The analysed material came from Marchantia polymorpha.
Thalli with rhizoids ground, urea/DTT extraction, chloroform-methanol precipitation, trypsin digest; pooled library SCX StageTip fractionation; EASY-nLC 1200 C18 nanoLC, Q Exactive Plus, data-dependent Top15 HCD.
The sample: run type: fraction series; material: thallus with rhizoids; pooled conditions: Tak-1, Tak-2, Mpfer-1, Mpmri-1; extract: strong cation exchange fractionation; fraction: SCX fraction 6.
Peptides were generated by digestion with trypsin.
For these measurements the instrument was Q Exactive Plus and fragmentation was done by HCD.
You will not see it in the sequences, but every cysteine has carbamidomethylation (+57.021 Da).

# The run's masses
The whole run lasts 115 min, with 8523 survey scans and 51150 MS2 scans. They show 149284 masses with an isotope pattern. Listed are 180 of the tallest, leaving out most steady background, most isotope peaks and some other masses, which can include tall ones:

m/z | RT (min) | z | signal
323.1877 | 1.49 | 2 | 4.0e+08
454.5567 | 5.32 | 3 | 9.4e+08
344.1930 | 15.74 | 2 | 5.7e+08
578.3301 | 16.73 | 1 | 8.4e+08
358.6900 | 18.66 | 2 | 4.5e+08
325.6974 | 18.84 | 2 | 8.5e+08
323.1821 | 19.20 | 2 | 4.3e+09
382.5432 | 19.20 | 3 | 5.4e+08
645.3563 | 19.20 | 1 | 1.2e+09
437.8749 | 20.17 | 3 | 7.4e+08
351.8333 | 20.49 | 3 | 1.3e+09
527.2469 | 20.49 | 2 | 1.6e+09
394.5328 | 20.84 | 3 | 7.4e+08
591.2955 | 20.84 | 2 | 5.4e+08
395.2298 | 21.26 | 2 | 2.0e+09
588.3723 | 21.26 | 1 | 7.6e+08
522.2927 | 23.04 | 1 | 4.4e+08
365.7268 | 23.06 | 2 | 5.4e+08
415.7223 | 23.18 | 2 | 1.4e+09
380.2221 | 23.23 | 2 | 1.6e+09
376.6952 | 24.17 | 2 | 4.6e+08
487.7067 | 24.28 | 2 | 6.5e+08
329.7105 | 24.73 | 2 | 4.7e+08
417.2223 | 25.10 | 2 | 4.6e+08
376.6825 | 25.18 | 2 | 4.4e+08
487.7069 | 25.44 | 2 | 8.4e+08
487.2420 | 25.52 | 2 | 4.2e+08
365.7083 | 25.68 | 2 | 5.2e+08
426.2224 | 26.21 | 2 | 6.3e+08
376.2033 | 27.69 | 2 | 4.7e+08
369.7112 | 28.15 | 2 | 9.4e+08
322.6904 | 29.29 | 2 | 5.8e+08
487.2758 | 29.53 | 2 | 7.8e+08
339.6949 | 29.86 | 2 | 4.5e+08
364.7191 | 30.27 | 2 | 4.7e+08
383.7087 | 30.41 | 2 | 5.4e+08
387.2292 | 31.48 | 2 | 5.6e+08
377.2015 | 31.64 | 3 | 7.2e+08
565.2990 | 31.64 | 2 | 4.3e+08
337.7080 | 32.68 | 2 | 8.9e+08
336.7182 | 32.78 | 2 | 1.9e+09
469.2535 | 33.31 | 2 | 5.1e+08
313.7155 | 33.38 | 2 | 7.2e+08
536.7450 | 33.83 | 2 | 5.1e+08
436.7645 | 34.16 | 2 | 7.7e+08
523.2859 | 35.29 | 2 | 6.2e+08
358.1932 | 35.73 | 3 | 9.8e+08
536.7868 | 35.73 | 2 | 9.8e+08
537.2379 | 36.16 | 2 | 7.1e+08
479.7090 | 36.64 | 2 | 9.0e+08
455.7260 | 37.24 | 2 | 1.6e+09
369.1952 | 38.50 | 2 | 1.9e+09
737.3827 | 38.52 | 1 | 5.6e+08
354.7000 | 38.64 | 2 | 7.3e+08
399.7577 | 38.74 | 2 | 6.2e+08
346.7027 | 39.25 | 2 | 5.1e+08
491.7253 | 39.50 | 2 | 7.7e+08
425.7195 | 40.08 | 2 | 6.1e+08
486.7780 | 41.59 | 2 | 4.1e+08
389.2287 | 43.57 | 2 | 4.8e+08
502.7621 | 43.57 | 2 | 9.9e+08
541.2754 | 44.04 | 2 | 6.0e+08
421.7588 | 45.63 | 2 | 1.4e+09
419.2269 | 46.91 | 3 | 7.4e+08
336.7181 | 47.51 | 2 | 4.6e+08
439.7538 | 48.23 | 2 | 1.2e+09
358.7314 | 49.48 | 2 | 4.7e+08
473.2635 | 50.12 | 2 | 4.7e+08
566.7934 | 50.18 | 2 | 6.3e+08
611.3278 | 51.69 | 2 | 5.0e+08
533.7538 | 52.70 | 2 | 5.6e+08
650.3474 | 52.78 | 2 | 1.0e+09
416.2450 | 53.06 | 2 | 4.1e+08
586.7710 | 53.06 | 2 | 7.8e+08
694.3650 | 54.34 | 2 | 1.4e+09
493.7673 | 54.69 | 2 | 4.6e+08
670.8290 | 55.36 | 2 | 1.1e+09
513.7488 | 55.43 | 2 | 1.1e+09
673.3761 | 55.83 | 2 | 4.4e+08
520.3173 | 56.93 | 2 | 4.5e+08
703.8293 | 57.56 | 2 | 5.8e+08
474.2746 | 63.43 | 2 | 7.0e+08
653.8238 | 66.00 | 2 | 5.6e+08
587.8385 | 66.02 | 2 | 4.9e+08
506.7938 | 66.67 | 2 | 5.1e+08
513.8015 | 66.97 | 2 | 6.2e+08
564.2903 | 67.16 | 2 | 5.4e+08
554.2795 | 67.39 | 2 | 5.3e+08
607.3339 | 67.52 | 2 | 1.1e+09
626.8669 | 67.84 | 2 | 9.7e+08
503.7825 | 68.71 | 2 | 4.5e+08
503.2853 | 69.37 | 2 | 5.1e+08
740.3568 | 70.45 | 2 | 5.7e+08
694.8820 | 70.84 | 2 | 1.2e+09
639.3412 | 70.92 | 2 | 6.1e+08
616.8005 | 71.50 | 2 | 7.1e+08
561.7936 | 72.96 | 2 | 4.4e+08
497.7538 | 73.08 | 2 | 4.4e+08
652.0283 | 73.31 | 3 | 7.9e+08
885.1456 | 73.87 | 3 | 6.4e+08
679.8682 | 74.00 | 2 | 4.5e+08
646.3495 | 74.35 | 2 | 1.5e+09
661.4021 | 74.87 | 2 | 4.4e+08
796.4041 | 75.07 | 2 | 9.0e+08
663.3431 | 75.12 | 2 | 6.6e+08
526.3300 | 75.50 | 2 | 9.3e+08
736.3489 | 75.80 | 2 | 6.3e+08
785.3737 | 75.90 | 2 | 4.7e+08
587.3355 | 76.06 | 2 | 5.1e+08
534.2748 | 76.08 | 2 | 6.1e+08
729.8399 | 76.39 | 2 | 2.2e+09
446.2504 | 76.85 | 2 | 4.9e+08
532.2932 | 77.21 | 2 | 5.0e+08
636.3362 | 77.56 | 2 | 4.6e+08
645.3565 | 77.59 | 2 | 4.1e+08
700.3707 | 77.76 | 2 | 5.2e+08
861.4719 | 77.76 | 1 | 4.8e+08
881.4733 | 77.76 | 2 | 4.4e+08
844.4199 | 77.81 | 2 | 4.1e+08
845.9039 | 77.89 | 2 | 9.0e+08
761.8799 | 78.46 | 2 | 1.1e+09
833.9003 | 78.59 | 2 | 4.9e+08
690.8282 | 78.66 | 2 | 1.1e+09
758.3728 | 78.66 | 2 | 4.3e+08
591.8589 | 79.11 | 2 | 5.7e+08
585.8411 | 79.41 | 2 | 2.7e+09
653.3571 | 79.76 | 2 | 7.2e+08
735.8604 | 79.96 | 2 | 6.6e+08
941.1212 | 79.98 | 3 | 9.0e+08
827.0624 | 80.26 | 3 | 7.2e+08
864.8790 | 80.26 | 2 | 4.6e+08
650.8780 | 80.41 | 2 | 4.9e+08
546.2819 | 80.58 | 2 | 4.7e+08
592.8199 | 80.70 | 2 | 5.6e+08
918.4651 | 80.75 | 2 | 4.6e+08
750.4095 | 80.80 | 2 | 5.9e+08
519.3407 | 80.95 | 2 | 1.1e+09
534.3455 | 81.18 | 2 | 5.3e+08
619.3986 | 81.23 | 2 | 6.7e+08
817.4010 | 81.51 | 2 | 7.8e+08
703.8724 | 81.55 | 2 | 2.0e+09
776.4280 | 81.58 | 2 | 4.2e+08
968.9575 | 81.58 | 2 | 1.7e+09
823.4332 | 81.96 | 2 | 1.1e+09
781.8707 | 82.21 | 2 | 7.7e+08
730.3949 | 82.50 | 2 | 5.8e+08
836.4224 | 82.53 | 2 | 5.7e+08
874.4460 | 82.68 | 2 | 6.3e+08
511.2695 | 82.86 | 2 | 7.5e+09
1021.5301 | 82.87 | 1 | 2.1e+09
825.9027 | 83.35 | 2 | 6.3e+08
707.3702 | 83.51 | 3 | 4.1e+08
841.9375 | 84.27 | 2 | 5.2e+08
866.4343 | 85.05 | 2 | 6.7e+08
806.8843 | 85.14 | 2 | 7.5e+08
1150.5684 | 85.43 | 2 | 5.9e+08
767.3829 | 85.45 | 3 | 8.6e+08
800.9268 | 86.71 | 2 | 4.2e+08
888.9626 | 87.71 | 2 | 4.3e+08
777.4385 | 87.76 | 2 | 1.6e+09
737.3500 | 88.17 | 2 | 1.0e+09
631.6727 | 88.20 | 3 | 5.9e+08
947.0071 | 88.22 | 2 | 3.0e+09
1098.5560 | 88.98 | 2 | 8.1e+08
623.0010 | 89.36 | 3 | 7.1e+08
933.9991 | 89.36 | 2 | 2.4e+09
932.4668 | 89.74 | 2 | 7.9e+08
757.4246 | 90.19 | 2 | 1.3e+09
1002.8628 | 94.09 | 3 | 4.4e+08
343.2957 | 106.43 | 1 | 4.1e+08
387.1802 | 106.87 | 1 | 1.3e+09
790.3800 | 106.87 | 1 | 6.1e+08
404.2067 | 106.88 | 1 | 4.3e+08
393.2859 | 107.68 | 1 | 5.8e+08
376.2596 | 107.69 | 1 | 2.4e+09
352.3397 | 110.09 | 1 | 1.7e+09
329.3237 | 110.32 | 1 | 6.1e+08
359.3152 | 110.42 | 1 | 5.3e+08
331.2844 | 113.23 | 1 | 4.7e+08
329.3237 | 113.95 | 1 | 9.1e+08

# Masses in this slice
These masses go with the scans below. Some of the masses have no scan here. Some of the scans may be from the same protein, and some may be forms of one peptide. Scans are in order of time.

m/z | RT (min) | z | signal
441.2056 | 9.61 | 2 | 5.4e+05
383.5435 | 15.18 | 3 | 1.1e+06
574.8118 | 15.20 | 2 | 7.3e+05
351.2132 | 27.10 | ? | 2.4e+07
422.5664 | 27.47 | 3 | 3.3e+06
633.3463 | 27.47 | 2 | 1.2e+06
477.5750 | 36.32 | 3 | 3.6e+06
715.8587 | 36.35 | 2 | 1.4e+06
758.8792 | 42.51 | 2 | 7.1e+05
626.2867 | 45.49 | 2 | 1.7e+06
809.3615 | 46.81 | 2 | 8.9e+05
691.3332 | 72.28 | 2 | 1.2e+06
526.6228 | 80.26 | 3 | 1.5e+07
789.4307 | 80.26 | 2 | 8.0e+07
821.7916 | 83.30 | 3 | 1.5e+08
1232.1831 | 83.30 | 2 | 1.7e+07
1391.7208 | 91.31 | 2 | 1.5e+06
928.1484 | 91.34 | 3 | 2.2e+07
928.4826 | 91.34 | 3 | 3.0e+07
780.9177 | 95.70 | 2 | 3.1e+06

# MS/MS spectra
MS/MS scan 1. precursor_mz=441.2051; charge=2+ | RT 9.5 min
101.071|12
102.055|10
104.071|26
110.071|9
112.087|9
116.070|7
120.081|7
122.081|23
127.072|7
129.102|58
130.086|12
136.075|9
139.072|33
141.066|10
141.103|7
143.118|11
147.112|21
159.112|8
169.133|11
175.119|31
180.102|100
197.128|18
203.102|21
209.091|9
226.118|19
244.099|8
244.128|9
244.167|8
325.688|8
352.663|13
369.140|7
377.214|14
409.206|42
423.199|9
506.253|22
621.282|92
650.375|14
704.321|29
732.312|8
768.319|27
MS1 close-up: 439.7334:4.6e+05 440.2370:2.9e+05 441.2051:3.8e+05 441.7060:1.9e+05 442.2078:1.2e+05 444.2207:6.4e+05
Rank 1: LM(+15.99)DETTR - probable, 95%
Source protein: Glucose-6-phosphate isomerase (Mp_7g05790, A0AAF6BWJ8)
Matched peaks: 175.119 -> y1 | 377.214 -> y3 | 506.253 -> y4 | 621.282 -> y5 | 768.319 -> y6 | 704.321 -> y6-CH4SO | 197.128 -> b2-CH4SO | 409.206 -> precursor-CH4SO++ | 102.055 -> immonium E | 112.087 -> immonium R-NH3

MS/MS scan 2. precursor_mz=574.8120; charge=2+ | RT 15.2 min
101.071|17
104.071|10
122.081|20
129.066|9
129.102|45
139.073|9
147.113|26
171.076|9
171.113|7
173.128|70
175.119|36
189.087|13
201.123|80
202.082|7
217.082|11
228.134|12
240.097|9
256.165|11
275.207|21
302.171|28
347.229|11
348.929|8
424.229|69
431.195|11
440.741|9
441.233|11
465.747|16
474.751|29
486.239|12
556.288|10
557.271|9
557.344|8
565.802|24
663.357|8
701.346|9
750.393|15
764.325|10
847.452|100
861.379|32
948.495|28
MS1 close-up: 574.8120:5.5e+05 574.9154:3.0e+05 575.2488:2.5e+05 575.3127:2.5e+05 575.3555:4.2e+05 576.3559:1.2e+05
Rank 1: SLTPSATTDKK - confident, 99%
Source protein: Coiled-coil domain-containing protein 22 homolog (Mp_7g07010, A0AAF6BWY2)
Matched peaks: 147.113 -> y1 | 275.207 -> y2 | 663.357 -> y6 | 750.393 -> y7 | 847.452 -> y8 | 424.229 -> y8++ | 948.495 -> y9 | 474.751 -> y9++ | 201.123 -> b2 | 302.171 -> b3 | 129.102 -> y1-H2O | 465.747 -> y9-H2O++ | 173.128 -> a2 | 565.802 -> precursor-H2O++ | 189.087 -> int(TD-CO) | 217.082 -> int(TD)

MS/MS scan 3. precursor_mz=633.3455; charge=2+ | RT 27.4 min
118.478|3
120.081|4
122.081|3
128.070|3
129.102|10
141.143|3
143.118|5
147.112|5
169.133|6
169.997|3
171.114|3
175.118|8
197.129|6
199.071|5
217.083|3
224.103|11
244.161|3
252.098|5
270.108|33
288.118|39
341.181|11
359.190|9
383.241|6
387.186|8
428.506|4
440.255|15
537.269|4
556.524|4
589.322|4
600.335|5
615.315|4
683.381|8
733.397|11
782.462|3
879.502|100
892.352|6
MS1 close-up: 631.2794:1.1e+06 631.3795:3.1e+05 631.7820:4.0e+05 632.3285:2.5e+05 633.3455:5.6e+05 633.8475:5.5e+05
Rank 1: ESAVPVTAQHVK - confident, 99%
Source protein: C3H1-type domain-containing protein (Mp_1g05400, A0AAF6ALS9)
Matched peaks: 147.112 -> y1 | 383.241 -> y3 | 683.381 -> y6 | 879.502 -> y8 | 440.255 -> y8++ | 217.083 -> b2 | 288.118 -> b3 | 387.186 -> b4 | 129.102 -> y1-H2O | 199.071 -> b2-H2O | 270.108 -> b3-H2O | 359.190 -> a4 | 143.118 -> int(AV-CO) | 169.133 -> int(VP-CO) | 171.114 -> int(AV) | 197.129 -> int(VP)

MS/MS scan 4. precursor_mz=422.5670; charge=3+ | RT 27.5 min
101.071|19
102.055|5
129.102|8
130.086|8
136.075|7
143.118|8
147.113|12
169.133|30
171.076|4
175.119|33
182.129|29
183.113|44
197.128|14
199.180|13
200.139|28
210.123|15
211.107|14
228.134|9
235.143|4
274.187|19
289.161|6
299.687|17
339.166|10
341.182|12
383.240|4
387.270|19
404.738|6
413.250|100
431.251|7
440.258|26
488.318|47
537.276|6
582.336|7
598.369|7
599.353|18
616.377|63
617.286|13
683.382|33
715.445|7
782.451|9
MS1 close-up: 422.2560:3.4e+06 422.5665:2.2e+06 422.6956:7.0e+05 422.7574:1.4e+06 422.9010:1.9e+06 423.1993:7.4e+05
The same neutral mass as scan 3, in a different charge state and at about the same time. Recurring here: scan 3's y1, y3, y6 and y8++.
Rank 1: ESAVPVTAQHVK - probable, 90%
Source protein: C3H1-type domain-containing protein (Mp_1g05400, A0AAF6ALS9)
Matched peaks: 147.113 -> y1 | 383.240 -> y3 | 582.336 -> y5 | 683.382 -> y6 | 782.451 -> y7 | 440.258 -> y8++ | 129.102 -> y1-H2O | 130.086 -> y1-NH3 | 431.251 -> y8-H2O++ | 102.055 -> a1 | 101.071 -> immonium Q
Probable co-eluting peptide: QVQTLVR, charge 2, m/z 422.26; its peaks: 175.119 -> y1 | 228.134 -> b2 | 274.187 -> y2 | 387.270 -> y3 | 488.318 -> y4 | 616.377 -> y5 | 715.445 -> y6

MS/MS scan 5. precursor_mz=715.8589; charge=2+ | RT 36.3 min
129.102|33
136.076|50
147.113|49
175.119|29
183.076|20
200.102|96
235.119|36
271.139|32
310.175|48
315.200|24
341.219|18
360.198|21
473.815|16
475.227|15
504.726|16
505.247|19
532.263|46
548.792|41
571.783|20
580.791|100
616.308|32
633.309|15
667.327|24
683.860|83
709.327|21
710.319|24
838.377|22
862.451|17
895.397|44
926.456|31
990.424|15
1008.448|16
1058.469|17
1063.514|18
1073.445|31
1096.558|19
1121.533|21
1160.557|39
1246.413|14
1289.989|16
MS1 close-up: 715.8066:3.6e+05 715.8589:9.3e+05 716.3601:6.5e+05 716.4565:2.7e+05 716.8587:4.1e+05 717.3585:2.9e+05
Rank 1: AQAPHQVEM(+15.99)IYK - confident, 99%
Source protein: Glucose-6-phosphate isomerase (Mp_7g05790, A0AAF6BWJ8)
Matched peaks: 147.113 -> y1 | 310.175 -> y2 | 926.456 -> y7 | 1063.514 -> y8 | 532.263 -> y8++ | 1160.557 -> y9 | 580.791 -> y9++ | 616.308 -> y10++ | 200.102 -> b2 | 271.139 -> b3 | 505.247 -> b5 | 633.309 -> b6 | 1008.448 -> b9 | 504.726 -> b9++ | 1121.533 -> b10 | 129.102 -> y1-H2O | 548.792 -> y9-CH4SO++ | 571.783 -> y9-H2O++ | 183.076 -> b2-NH3 | 683.860 -> precursor-CH4SO++ | 235.119 -> int(PH) | 136.076 -> immonium Y

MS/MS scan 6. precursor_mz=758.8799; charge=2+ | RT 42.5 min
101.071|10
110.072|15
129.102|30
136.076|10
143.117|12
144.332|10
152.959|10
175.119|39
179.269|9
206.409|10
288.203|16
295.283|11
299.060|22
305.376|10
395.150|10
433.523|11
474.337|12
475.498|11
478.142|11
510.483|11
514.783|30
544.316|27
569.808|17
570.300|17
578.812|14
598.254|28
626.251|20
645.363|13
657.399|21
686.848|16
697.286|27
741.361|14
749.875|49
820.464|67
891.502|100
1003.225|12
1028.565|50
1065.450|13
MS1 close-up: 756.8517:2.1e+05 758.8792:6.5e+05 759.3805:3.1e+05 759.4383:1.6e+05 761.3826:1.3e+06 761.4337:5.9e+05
Rank 1: GSTDQHAYIQQLR - confident, 99%
Source protein: Glucose-6-phosphate isomerase (Mp_7g05790, A0AAF6BWJ8)
Matched peaks: 175.119 -> y1 | 288.203 -> y2 | 544.316 -> y4 | 657.399 -> y5 | 820.464 -> y6 | 891.502 -> y7 | 1028.565 -> y8 | 514.783 -> y8++ | 578.812 -> y9++ | 686.848 -> y11++ | 626.251 -> b6 | 697.286 -> b7 | 570.300 -> y9-NH3++ | 598.254 -> a6 | 749.875 -> precursor-H2O++ | 101.071 -> immonium Q | 110.072 -> immonium H | 136.076 -> immonium Y

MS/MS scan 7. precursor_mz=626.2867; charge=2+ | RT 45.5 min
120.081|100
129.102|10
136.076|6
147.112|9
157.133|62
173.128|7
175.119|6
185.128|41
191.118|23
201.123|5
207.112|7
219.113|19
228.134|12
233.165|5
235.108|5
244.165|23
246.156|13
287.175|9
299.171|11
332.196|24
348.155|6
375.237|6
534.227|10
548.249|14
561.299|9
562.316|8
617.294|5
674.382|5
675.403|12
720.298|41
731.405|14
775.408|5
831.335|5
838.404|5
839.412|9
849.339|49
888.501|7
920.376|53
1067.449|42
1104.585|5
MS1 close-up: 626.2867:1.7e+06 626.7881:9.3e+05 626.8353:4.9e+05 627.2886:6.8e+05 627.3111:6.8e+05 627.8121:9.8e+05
Rank 1: ALFAEGDCGSPK - confident, 99%
Source protein: Glucose-6-phosphate isomerase (Mp_7g05790, A0AAF6BWJ8)
Matched peaks: 147.112 -> y1 | 244.165 -> y2 | 548.249 -> y5 | 720.298 -> y7 | 849.339 -> y8 | 920.376 -> y9 | 1067.449 -> y10 | 534.227 -> y10++ | 185.128 -> b2 | 332.196 -> b3 | 129.102 -> y1-H2O | 831.335 -> y8-H2O | 157.133 -> a2 | 191.118 -> int(FA-CO) | 219.113 -> int(FA) | 348.155 -> int(FAE) | 120.081 -> immonium F

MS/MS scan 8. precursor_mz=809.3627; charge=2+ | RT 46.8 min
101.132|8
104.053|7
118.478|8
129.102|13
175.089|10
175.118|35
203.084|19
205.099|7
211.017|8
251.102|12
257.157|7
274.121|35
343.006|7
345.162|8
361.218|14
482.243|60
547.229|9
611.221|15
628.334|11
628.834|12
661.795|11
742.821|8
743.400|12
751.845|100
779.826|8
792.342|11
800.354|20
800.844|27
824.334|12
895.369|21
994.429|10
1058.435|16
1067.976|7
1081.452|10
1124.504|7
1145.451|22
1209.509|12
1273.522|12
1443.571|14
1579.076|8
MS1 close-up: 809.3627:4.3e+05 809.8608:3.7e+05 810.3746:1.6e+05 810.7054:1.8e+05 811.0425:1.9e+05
Rank 1: no reliable match

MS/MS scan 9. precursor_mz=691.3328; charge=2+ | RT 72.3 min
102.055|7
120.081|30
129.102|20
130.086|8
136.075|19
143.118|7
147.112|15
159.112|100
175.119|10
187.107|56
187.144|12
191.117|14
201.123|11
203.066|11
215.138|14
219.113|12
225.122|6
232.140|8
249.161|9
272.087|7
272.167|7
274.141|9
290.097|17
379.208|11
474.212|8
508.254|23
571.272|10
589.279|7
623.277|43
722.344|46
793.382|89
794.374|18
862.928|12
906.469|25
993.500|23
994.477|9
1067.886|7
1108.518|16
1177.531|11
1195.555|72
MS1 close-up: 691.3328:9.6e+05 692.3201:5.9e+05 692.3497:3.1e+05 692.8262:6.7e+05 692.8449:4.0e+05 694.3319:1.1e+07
Rank 1: SVSDSLAVDEFGR - confident, 99%
Source protein: C3H1-type domain-containing protein (Mp_1g05400, A0AAF6ALS9)
Matched peaks: 175.119 -> y1 | 232.140 -> y2 | 379.208 -> y3 | 508.254 -> y4 | 623.277 -> y5 | 722.344 -> y6 | 793.382 -> y7 | 906.469 -> y8 | 993.500 -> y9 | 1108.518 -> y10 | 1195.555 -> y11 | 187.107 -> b2 | 274.141 -> b3 | 589.279 -> b6 | 1177.531 -> y11-H2O | 571.272 -> b6-H2O | 159.112 -> a2 | 201.123 -> int(SL) | 203.066 -> int(SD) | 272.087 -> int(SDS-H2O) | 290.097 -> int(SDS) | 102.055 -> immonium E | 120.081 -> immonium F

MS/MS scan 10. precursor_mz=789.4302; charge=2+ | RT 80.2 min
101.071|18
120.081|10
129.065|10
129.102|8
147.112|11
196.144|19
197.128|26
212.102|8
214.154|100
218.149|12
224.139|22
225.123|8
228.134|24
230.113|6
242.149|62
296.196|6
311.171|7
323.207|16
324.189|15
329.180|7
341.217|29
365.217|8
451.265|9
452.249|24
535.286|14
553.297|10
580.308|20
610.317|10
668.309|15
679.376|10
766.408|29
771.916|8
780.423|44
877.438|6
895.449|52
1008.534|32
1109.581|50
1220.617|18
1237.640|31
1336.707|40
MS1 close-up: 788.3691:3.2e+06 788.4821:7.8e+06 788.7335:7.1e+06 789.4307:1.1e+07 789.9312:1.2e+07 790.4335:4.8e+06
Rank 1: QIVQTIESVQSFAK - confident, 99%
Source protein: Glucose-6-phosphate isomerase (Mp_7g05790, A0AAF6BWJ8)
Matched peaks: 147.112 -> y1 | 218.149 -> y2 | 365.217 -> y3 | 452.249 -> y4 | 580.308 -> y5 | 679.376 -> y6 | 766.408 -> y7 | 895.449 -> y8 | 1008.534 -> y9 | 1109.581 -> y10 | 1237.640 -> y11 | 1336.707 -> y12 | 242.149 -> b2 | 341.217 -> b3 | 129.102 -> y1-H2O | 877.438 -> y8-H2O | 1220.617 -> y11-NH3 | 610.317 -> y11-H2O++ | 224.139 -> b2-H2O | 225.123 -> b2-NH3 | 323.207 -> b3-H2O | 324.189 -> b3-NH3 | 451.265 -> b4-H2O | 553.297 -> b5-NH3 | 101.071 -> a1 | 214.154 -> a2 | 780.423 -> precursor-H2O++ | 212.102 -> int(QT-H2O) | 228.134 -> int(VQ) | 230.113 -> int(QT) | 311.171 -> int(VQT-H2O) | 329.180 -> int(VQT) | 120.081 -> immonium F

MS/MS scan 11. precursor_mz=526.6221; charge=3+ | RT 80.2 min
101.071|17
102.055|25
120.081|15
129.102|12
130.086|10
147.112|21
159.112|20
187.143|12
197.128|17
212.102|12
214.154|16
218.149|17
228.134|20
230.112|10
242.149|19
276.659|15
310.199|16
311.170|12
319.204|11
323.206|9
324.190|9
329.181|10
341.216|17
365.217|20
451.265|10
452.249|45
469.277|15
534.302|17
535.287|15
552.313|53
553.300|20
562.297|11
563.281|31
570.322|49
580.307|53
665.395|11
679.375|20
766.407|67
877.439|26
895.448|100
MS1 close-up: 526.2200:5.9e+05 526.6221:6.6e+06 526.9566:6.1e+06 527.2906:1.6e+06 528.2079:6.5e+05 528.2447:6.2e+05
The same neutral mass as scan 10, at another charge and at about the same time. Recurring here: that scan's y1, y2, y3, y4, y5, y6, y7 and y8.
Rank 1: QIVQTIESVQSFAK - confident, 99%
Source protein: Glucose-6-phosphate isomerase (Mp_7g05790, A0AAF6BWJ8)
Matched peaks: 147.112 -> y1 | 218.149 -> y2 | 365.217 -> y3 | 452.249 -> y4 | 580.307 -> y5 | 679.375 -> y6 | 766.407 -> y7 | 895.448 -> y8 | 242.149 -> b2 | 341.216 -> b3 | 469.277 -> b4 | 570.322 -> b5 | 129.102 -> y1-H2O | 130.086 -> y1-NH3 | 562.297 -> y5-H2O | 563.281 -> y5-NH3 | 877.439 -> y8-H2O | 323.206 -> b3-H2O | 324.190 -> b3-NH3 | 451.265 -> b4-H2O | 552.313 -> b5-H2O | 553.300 -> b5-NH3 | 665.395 -> b6-H2O | 101.071 -> a1 | 214.154 -> a2 | 212.102 -> int(QT-H2O) | 228.134 -> int(VQ) | 230.112 -> int(QT) | 311.170 -> int(VQT-H2O) | 329.181 -> int(VQT) | 102.055 -> immonium E | 120.081 -> immonium F

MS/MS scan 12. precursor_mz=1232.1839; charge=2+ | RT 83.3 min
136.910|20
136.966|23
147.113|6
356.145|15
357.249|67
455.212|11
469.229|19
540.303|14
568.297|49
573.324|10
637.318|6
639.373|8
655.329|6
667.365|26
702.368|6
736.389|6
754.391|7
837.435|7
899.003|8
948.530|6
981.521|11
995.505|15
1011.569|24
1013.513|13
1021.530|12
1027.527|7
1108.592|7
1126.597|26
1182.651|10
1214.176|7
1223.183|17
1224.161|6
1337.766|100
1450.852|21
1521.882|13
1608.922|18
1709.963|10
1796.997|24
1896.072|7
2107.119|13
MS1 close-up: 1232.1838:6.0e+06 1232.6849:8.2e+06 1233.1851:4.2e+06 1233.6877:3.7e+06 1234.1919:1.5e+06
Rank 1: VPEELVSTSALPTKPVLETDPLK - confident, 99%
Source protein: Glucose-6-phosphate isomerase (Mp_7g05790, A0AAF6BWJ8)
Matched peaks: 147.113 -> y1 | 357.249 -> y3 | 573.324 -> y5 | 702.368 -> y6 | 1011.569 -> y9 | 1337.766 -> y12 | 1450.852 -> y13 | 1521.882 -> y14 | 1608.922 -> y15 | 1709.963 -> y16 | 1796.997 -> y17 | 899.003 -> y17++ | 1896.072 -> y18 | 948.530 -> y18++ | 1182.651 -> y22++ | 455.212 -> b4 | 568.297 -> b5 | 667.365 -> b6 | 754.391 -> b7 | 1013.513 -> b10 | 1126.597 -> b11 | 2107.119 -> b20 | 736.389 -> b7-H2O | 837.435 -> b8-H2O | 995.505 -> b10-H2O | 1108.592 -> b11-H2O | 540.303 -> a5 | 639.373 -> a6 | 1223.183 -> precursor-H2O++ | 356.145 -> int(PEE) | 469.229 -> int(PEEL) | 655.329 -> int(PEELVS)

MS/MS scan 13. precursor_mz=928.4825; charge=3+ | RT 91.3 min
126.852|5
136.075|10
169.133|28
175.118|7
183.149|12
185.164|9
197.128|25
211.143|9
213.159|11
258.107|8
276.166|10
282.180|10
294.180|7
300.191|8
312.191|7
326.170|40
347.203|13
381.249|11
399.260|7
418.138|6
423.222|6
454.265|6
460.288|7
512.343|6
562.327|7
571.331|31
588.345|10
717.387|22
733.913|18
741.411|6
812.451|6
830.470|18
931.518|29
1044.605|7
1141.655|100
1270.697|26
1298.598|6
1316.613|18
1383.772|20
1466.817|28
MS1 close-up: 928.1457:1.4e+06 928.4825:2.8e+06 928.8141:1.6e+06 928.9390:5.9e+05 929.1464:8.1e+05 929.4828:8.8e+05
Rank 1: VLSVLNDASCQEPVEPLTLEQIATR picked at isotope +1 - confident, 99%
Source protein: Glucose-6-phosphate isomerase (Mp_7g05790, A0AAF6BWJ8)
Matched peaks: 175.118 -> y1 | 276.166 -> y2 | 347.203 -> y3 | 460.288 -> y4 | 588.345 -> y5 | 717.387 -> y6 | 830.470 -> y7 | 931.518 -> y8 | 1044.605 -> y9 | 1141.655 -> y10 | 571.331 -> y10++ | 1270.697 -> y11 | 1466.817 -> y13 | 733.913 -> y13++ | 213.159 -> b2 | 300.191 -> b3 | 399.260 -> b4 | 512.343 -> b5 | 741.411 -> b7 | 812.451 -> b8 | 1316.613 -> b12 | 562.327 -> y10-H2O++ | 282.180 -> b3-H2O | 381.249 -> b4-H2O | 1298.598 -> b12-H2O | 185.164 -> a2 | 169.133 -> int(PV-CO) | 183.149 -> int(PL-CO) | 197.128 -> int(PV) | 211.143 -> int(PL) | 258.107 -> int(QE) | 294.180 -> int(PLT-H2O) | 312.191 -> int(PLT) | 326.170 -> int(EPV) | 418.138 -> int(CQE) | 423.222 -> int(PVEP)

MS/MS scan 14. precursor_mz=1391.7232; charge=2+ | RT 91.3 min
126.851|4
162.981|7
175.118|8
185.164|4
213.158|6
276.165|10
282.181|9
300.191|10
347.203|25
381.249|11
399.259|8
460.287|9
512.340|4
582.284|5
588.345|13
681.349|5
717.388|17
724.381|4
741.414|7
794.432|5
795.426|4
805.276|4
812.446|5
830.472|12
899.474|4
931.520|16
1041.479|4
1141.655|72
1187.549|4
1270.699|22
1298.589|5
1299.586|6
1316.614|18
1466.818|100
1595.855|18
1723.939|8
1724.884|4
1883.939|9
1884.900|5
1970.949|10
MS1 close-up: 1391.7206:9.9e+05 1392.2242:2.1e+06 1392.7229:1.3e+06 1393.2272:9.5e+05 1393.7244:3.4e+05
Rank 1: VLSVLNDASCQEPVEPLTLEQIATR - confident, 99%
Source protein: Glucose-6-phosphate isomerase (Mp_7g05790, A0AAF6BWJ8)
Matched peaks: 175.118 -> y1 | 276.165 -> y2 | 347.203 -> y3 | 460.287 -> y4 | 588.345 -> y5 | 717.388 -> y6 | 830.472 -> y7 | 931.520 -> y8 | 1141.655 -> y10 | 1270.699 -> y11 | 1466.818 -> y13 | 1595.855 -> y14 | 1723.939 -> y15 | 1883.939 -> y16 | 213.158 -> b2 | 300.191 -> b3 | 399.259 -> b4 | 512.340 -> b5 | 741.414 -> b7 | 812.446 -> b8 | 899.474 -> b9 | 1316.614 -> b12 | 282.181 -> b3-H2O | 381.249 -> b4-H2O | 724.381 -> b7-NH3 | 794.432 -> b8-H2O | 795.426 -> b8-NH3 | 1298.589 -> b12-H2O | 1299.586 -> b12-NH3 | 185.164 -> a2

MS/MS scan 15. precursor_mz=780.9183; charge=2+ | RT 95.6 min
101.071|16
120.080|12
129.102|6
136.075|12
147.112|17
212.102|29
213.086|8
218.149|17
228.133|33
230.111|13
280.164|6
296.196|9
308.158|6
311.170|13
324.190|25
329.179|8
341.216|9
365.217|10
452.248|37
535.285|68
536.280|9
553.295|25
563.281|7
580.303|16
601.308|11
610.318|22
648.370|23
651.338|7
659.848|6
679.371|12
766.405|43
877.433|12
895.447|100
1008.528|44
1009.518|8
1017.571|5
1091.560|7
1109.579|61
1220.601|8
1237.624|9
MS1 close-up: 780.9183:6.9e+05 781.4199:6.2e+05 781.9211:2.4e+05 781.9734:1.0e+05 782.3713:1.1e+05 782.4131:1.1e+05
Against scan 11, the neutral mass is about 17.02 Da lighter. Shared peaks include that scan's y1, y2, y3, y5, y6, y7 and y8. Moved by the same mass: that scan's b3 to 324.190, b4 to 452.248, b5 to 553.295.
Rank 1: (-17.03)-QIVQTIESVQSFAK - confident, 99%
Source protein: Glucose-6-phosphate isomerase (Mp_7g05790, A0AAF6BWJ8)
Matched peaks: 147.112 -> y1 | 218.149 -> y2 | 365.217 -> y3 | 580.303 -> y5 | 679.371 -> y6 | 766.405 -> y7 | 895.447 -> y8 | 1008.528 -> y9 | 324.190 -> b3 | 452.248 -> b4 | 553.295 -> b5 | 1109.579 -> b10 | 129.102 -> y1-H2O | 563.281 -> y5-NH3 | 877.433 -> y8-H2O | 1220.601 -> y11-NH3 | 610.318 -> y11-H2O++ | 659.848 -> y12-H2O++ | 535.285 -> b5-H2O | 648.370 -> b6-H2O | 1091.560 -> b10-H2O | 296.196 -> a3 | 212.102 -> int(QT-H2O) | 228.133 -> int(VQ) | 230.111 -> int(QT) | 311.170 -> int(VQT-H2O) | 329.179 -> int(VQT) | 341.216 -> int(IVQ) | 101.071 -> immonium Q | 120.080 -> immonium F

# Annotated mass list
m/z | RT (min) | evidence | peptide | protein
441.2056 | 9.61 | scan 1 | LM(+15.99)DETTR | Glucose-6-phosphate isomerase (A0AAF6BWJ8)
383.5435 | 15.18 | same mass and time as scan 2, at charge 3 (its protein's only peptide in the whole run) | SLTPSATTDKK | Coiled-coil domain-containing protein 22 homolog (A0AAF6BWY2) (rests on one peptide)
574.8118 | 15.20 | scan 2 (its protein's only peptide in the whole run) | SLTPSATTDKK | Coiled-coil domain-containing protein 22 homolog (A0AAF6BWY2) (rests on one peptide)
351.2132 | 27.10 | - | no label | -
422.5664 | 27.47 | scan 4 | ESAVPVTAQHVK | C3H1-type domain-containing protein (A0AAF6ALS9)
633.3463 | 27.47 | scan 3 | ESAVPVTAQHVK | C3H1-type domain-containing protein (A0AAF6ALS9)
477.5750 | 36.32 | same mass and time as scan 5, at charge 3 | AQAPHQVEM(+15.99)IYK | Glucose-6-phosphate isomerase (A0AAF6BWJ8)
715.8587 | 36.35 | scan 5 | AQAPHQVEM(+15.99)IYK | Glucose-6-phosphate isomerase (A0AAF6BWJ8)
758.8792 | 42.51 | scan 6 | GSTDQHAYIQQLR | Glucose-6-phosphate isomerase (A0AAF6BWJ8)
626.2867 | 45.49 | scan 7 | ALFAEGDCGSPK | Glucose-6-phosphate isomerase (A0AAF6BWJ8)
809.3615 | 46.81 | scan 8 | no label | -
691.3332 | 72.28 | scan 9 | SVSDSLAVDEFGR | C3H1-type domain-containing protein (A0AAF6ALS9)
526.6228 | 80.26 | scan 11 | QIVQTIESVQSFAK | Glucose-6-phosphate isomerase (A0AAF6BWJ8)
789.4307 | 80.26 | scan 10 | QIVQTIESVQSFAK | Glucose-6-phosphate isomerase (A0AAF6BWJ8)
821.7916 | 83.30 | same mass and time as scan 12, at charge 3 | VPEELVSTSALPTKPVLETDPLK | Glucose-6-phosphate isomerase (A0AAF6BWJ8)
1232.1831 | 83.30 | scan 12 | VPEELVSTSALPTKPVLETDPLK | Glucose-6-phosphate isomerase (A0AAF6BWJ8)
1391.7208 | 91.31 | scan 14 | VLSVLNDASCQEPVEPLTLEQIATR | Glucose-6-phosphate isomerase (A0AAF6BWJ8)
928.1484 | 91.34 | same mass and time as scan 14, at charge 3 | VLSVLNDASCQEPVEPLTLEQIATR | Glucose-6-phosphate isomerase (A0AAF6BWJ8)
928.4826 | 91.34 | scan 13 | VLSVLNDASCQEPVEPLTLEQIATR picked at isotope +1 | Glucose-6-phosphate isomerase (A0AAF6BWJ8)
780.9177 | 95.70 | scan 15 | (-17.03)-QIVQTIESVQSFAK | Glucose-6-phosphate isomerase (A0AAF6BWJ8)

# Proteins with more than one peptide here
- Scans 1, 5, 6, 7, 10, 11, 12, 13, 14 and 15: 7 peptides of Glucose-6-phosphate isomerase (Mp_7g05790, A0AAF6BWJ8). These scans cover residues 80-102, 183-196, 365-371, 445-457, 568-604 and 615-626 of its 662 residues.
- Scans 3, 4 and 9: 2 peptides of C3H1-type domain-containing protein (Mp_1g05400, A0AAF6ALS9). These scans cover residues 299-311 and 555-566 of its 1115 residues.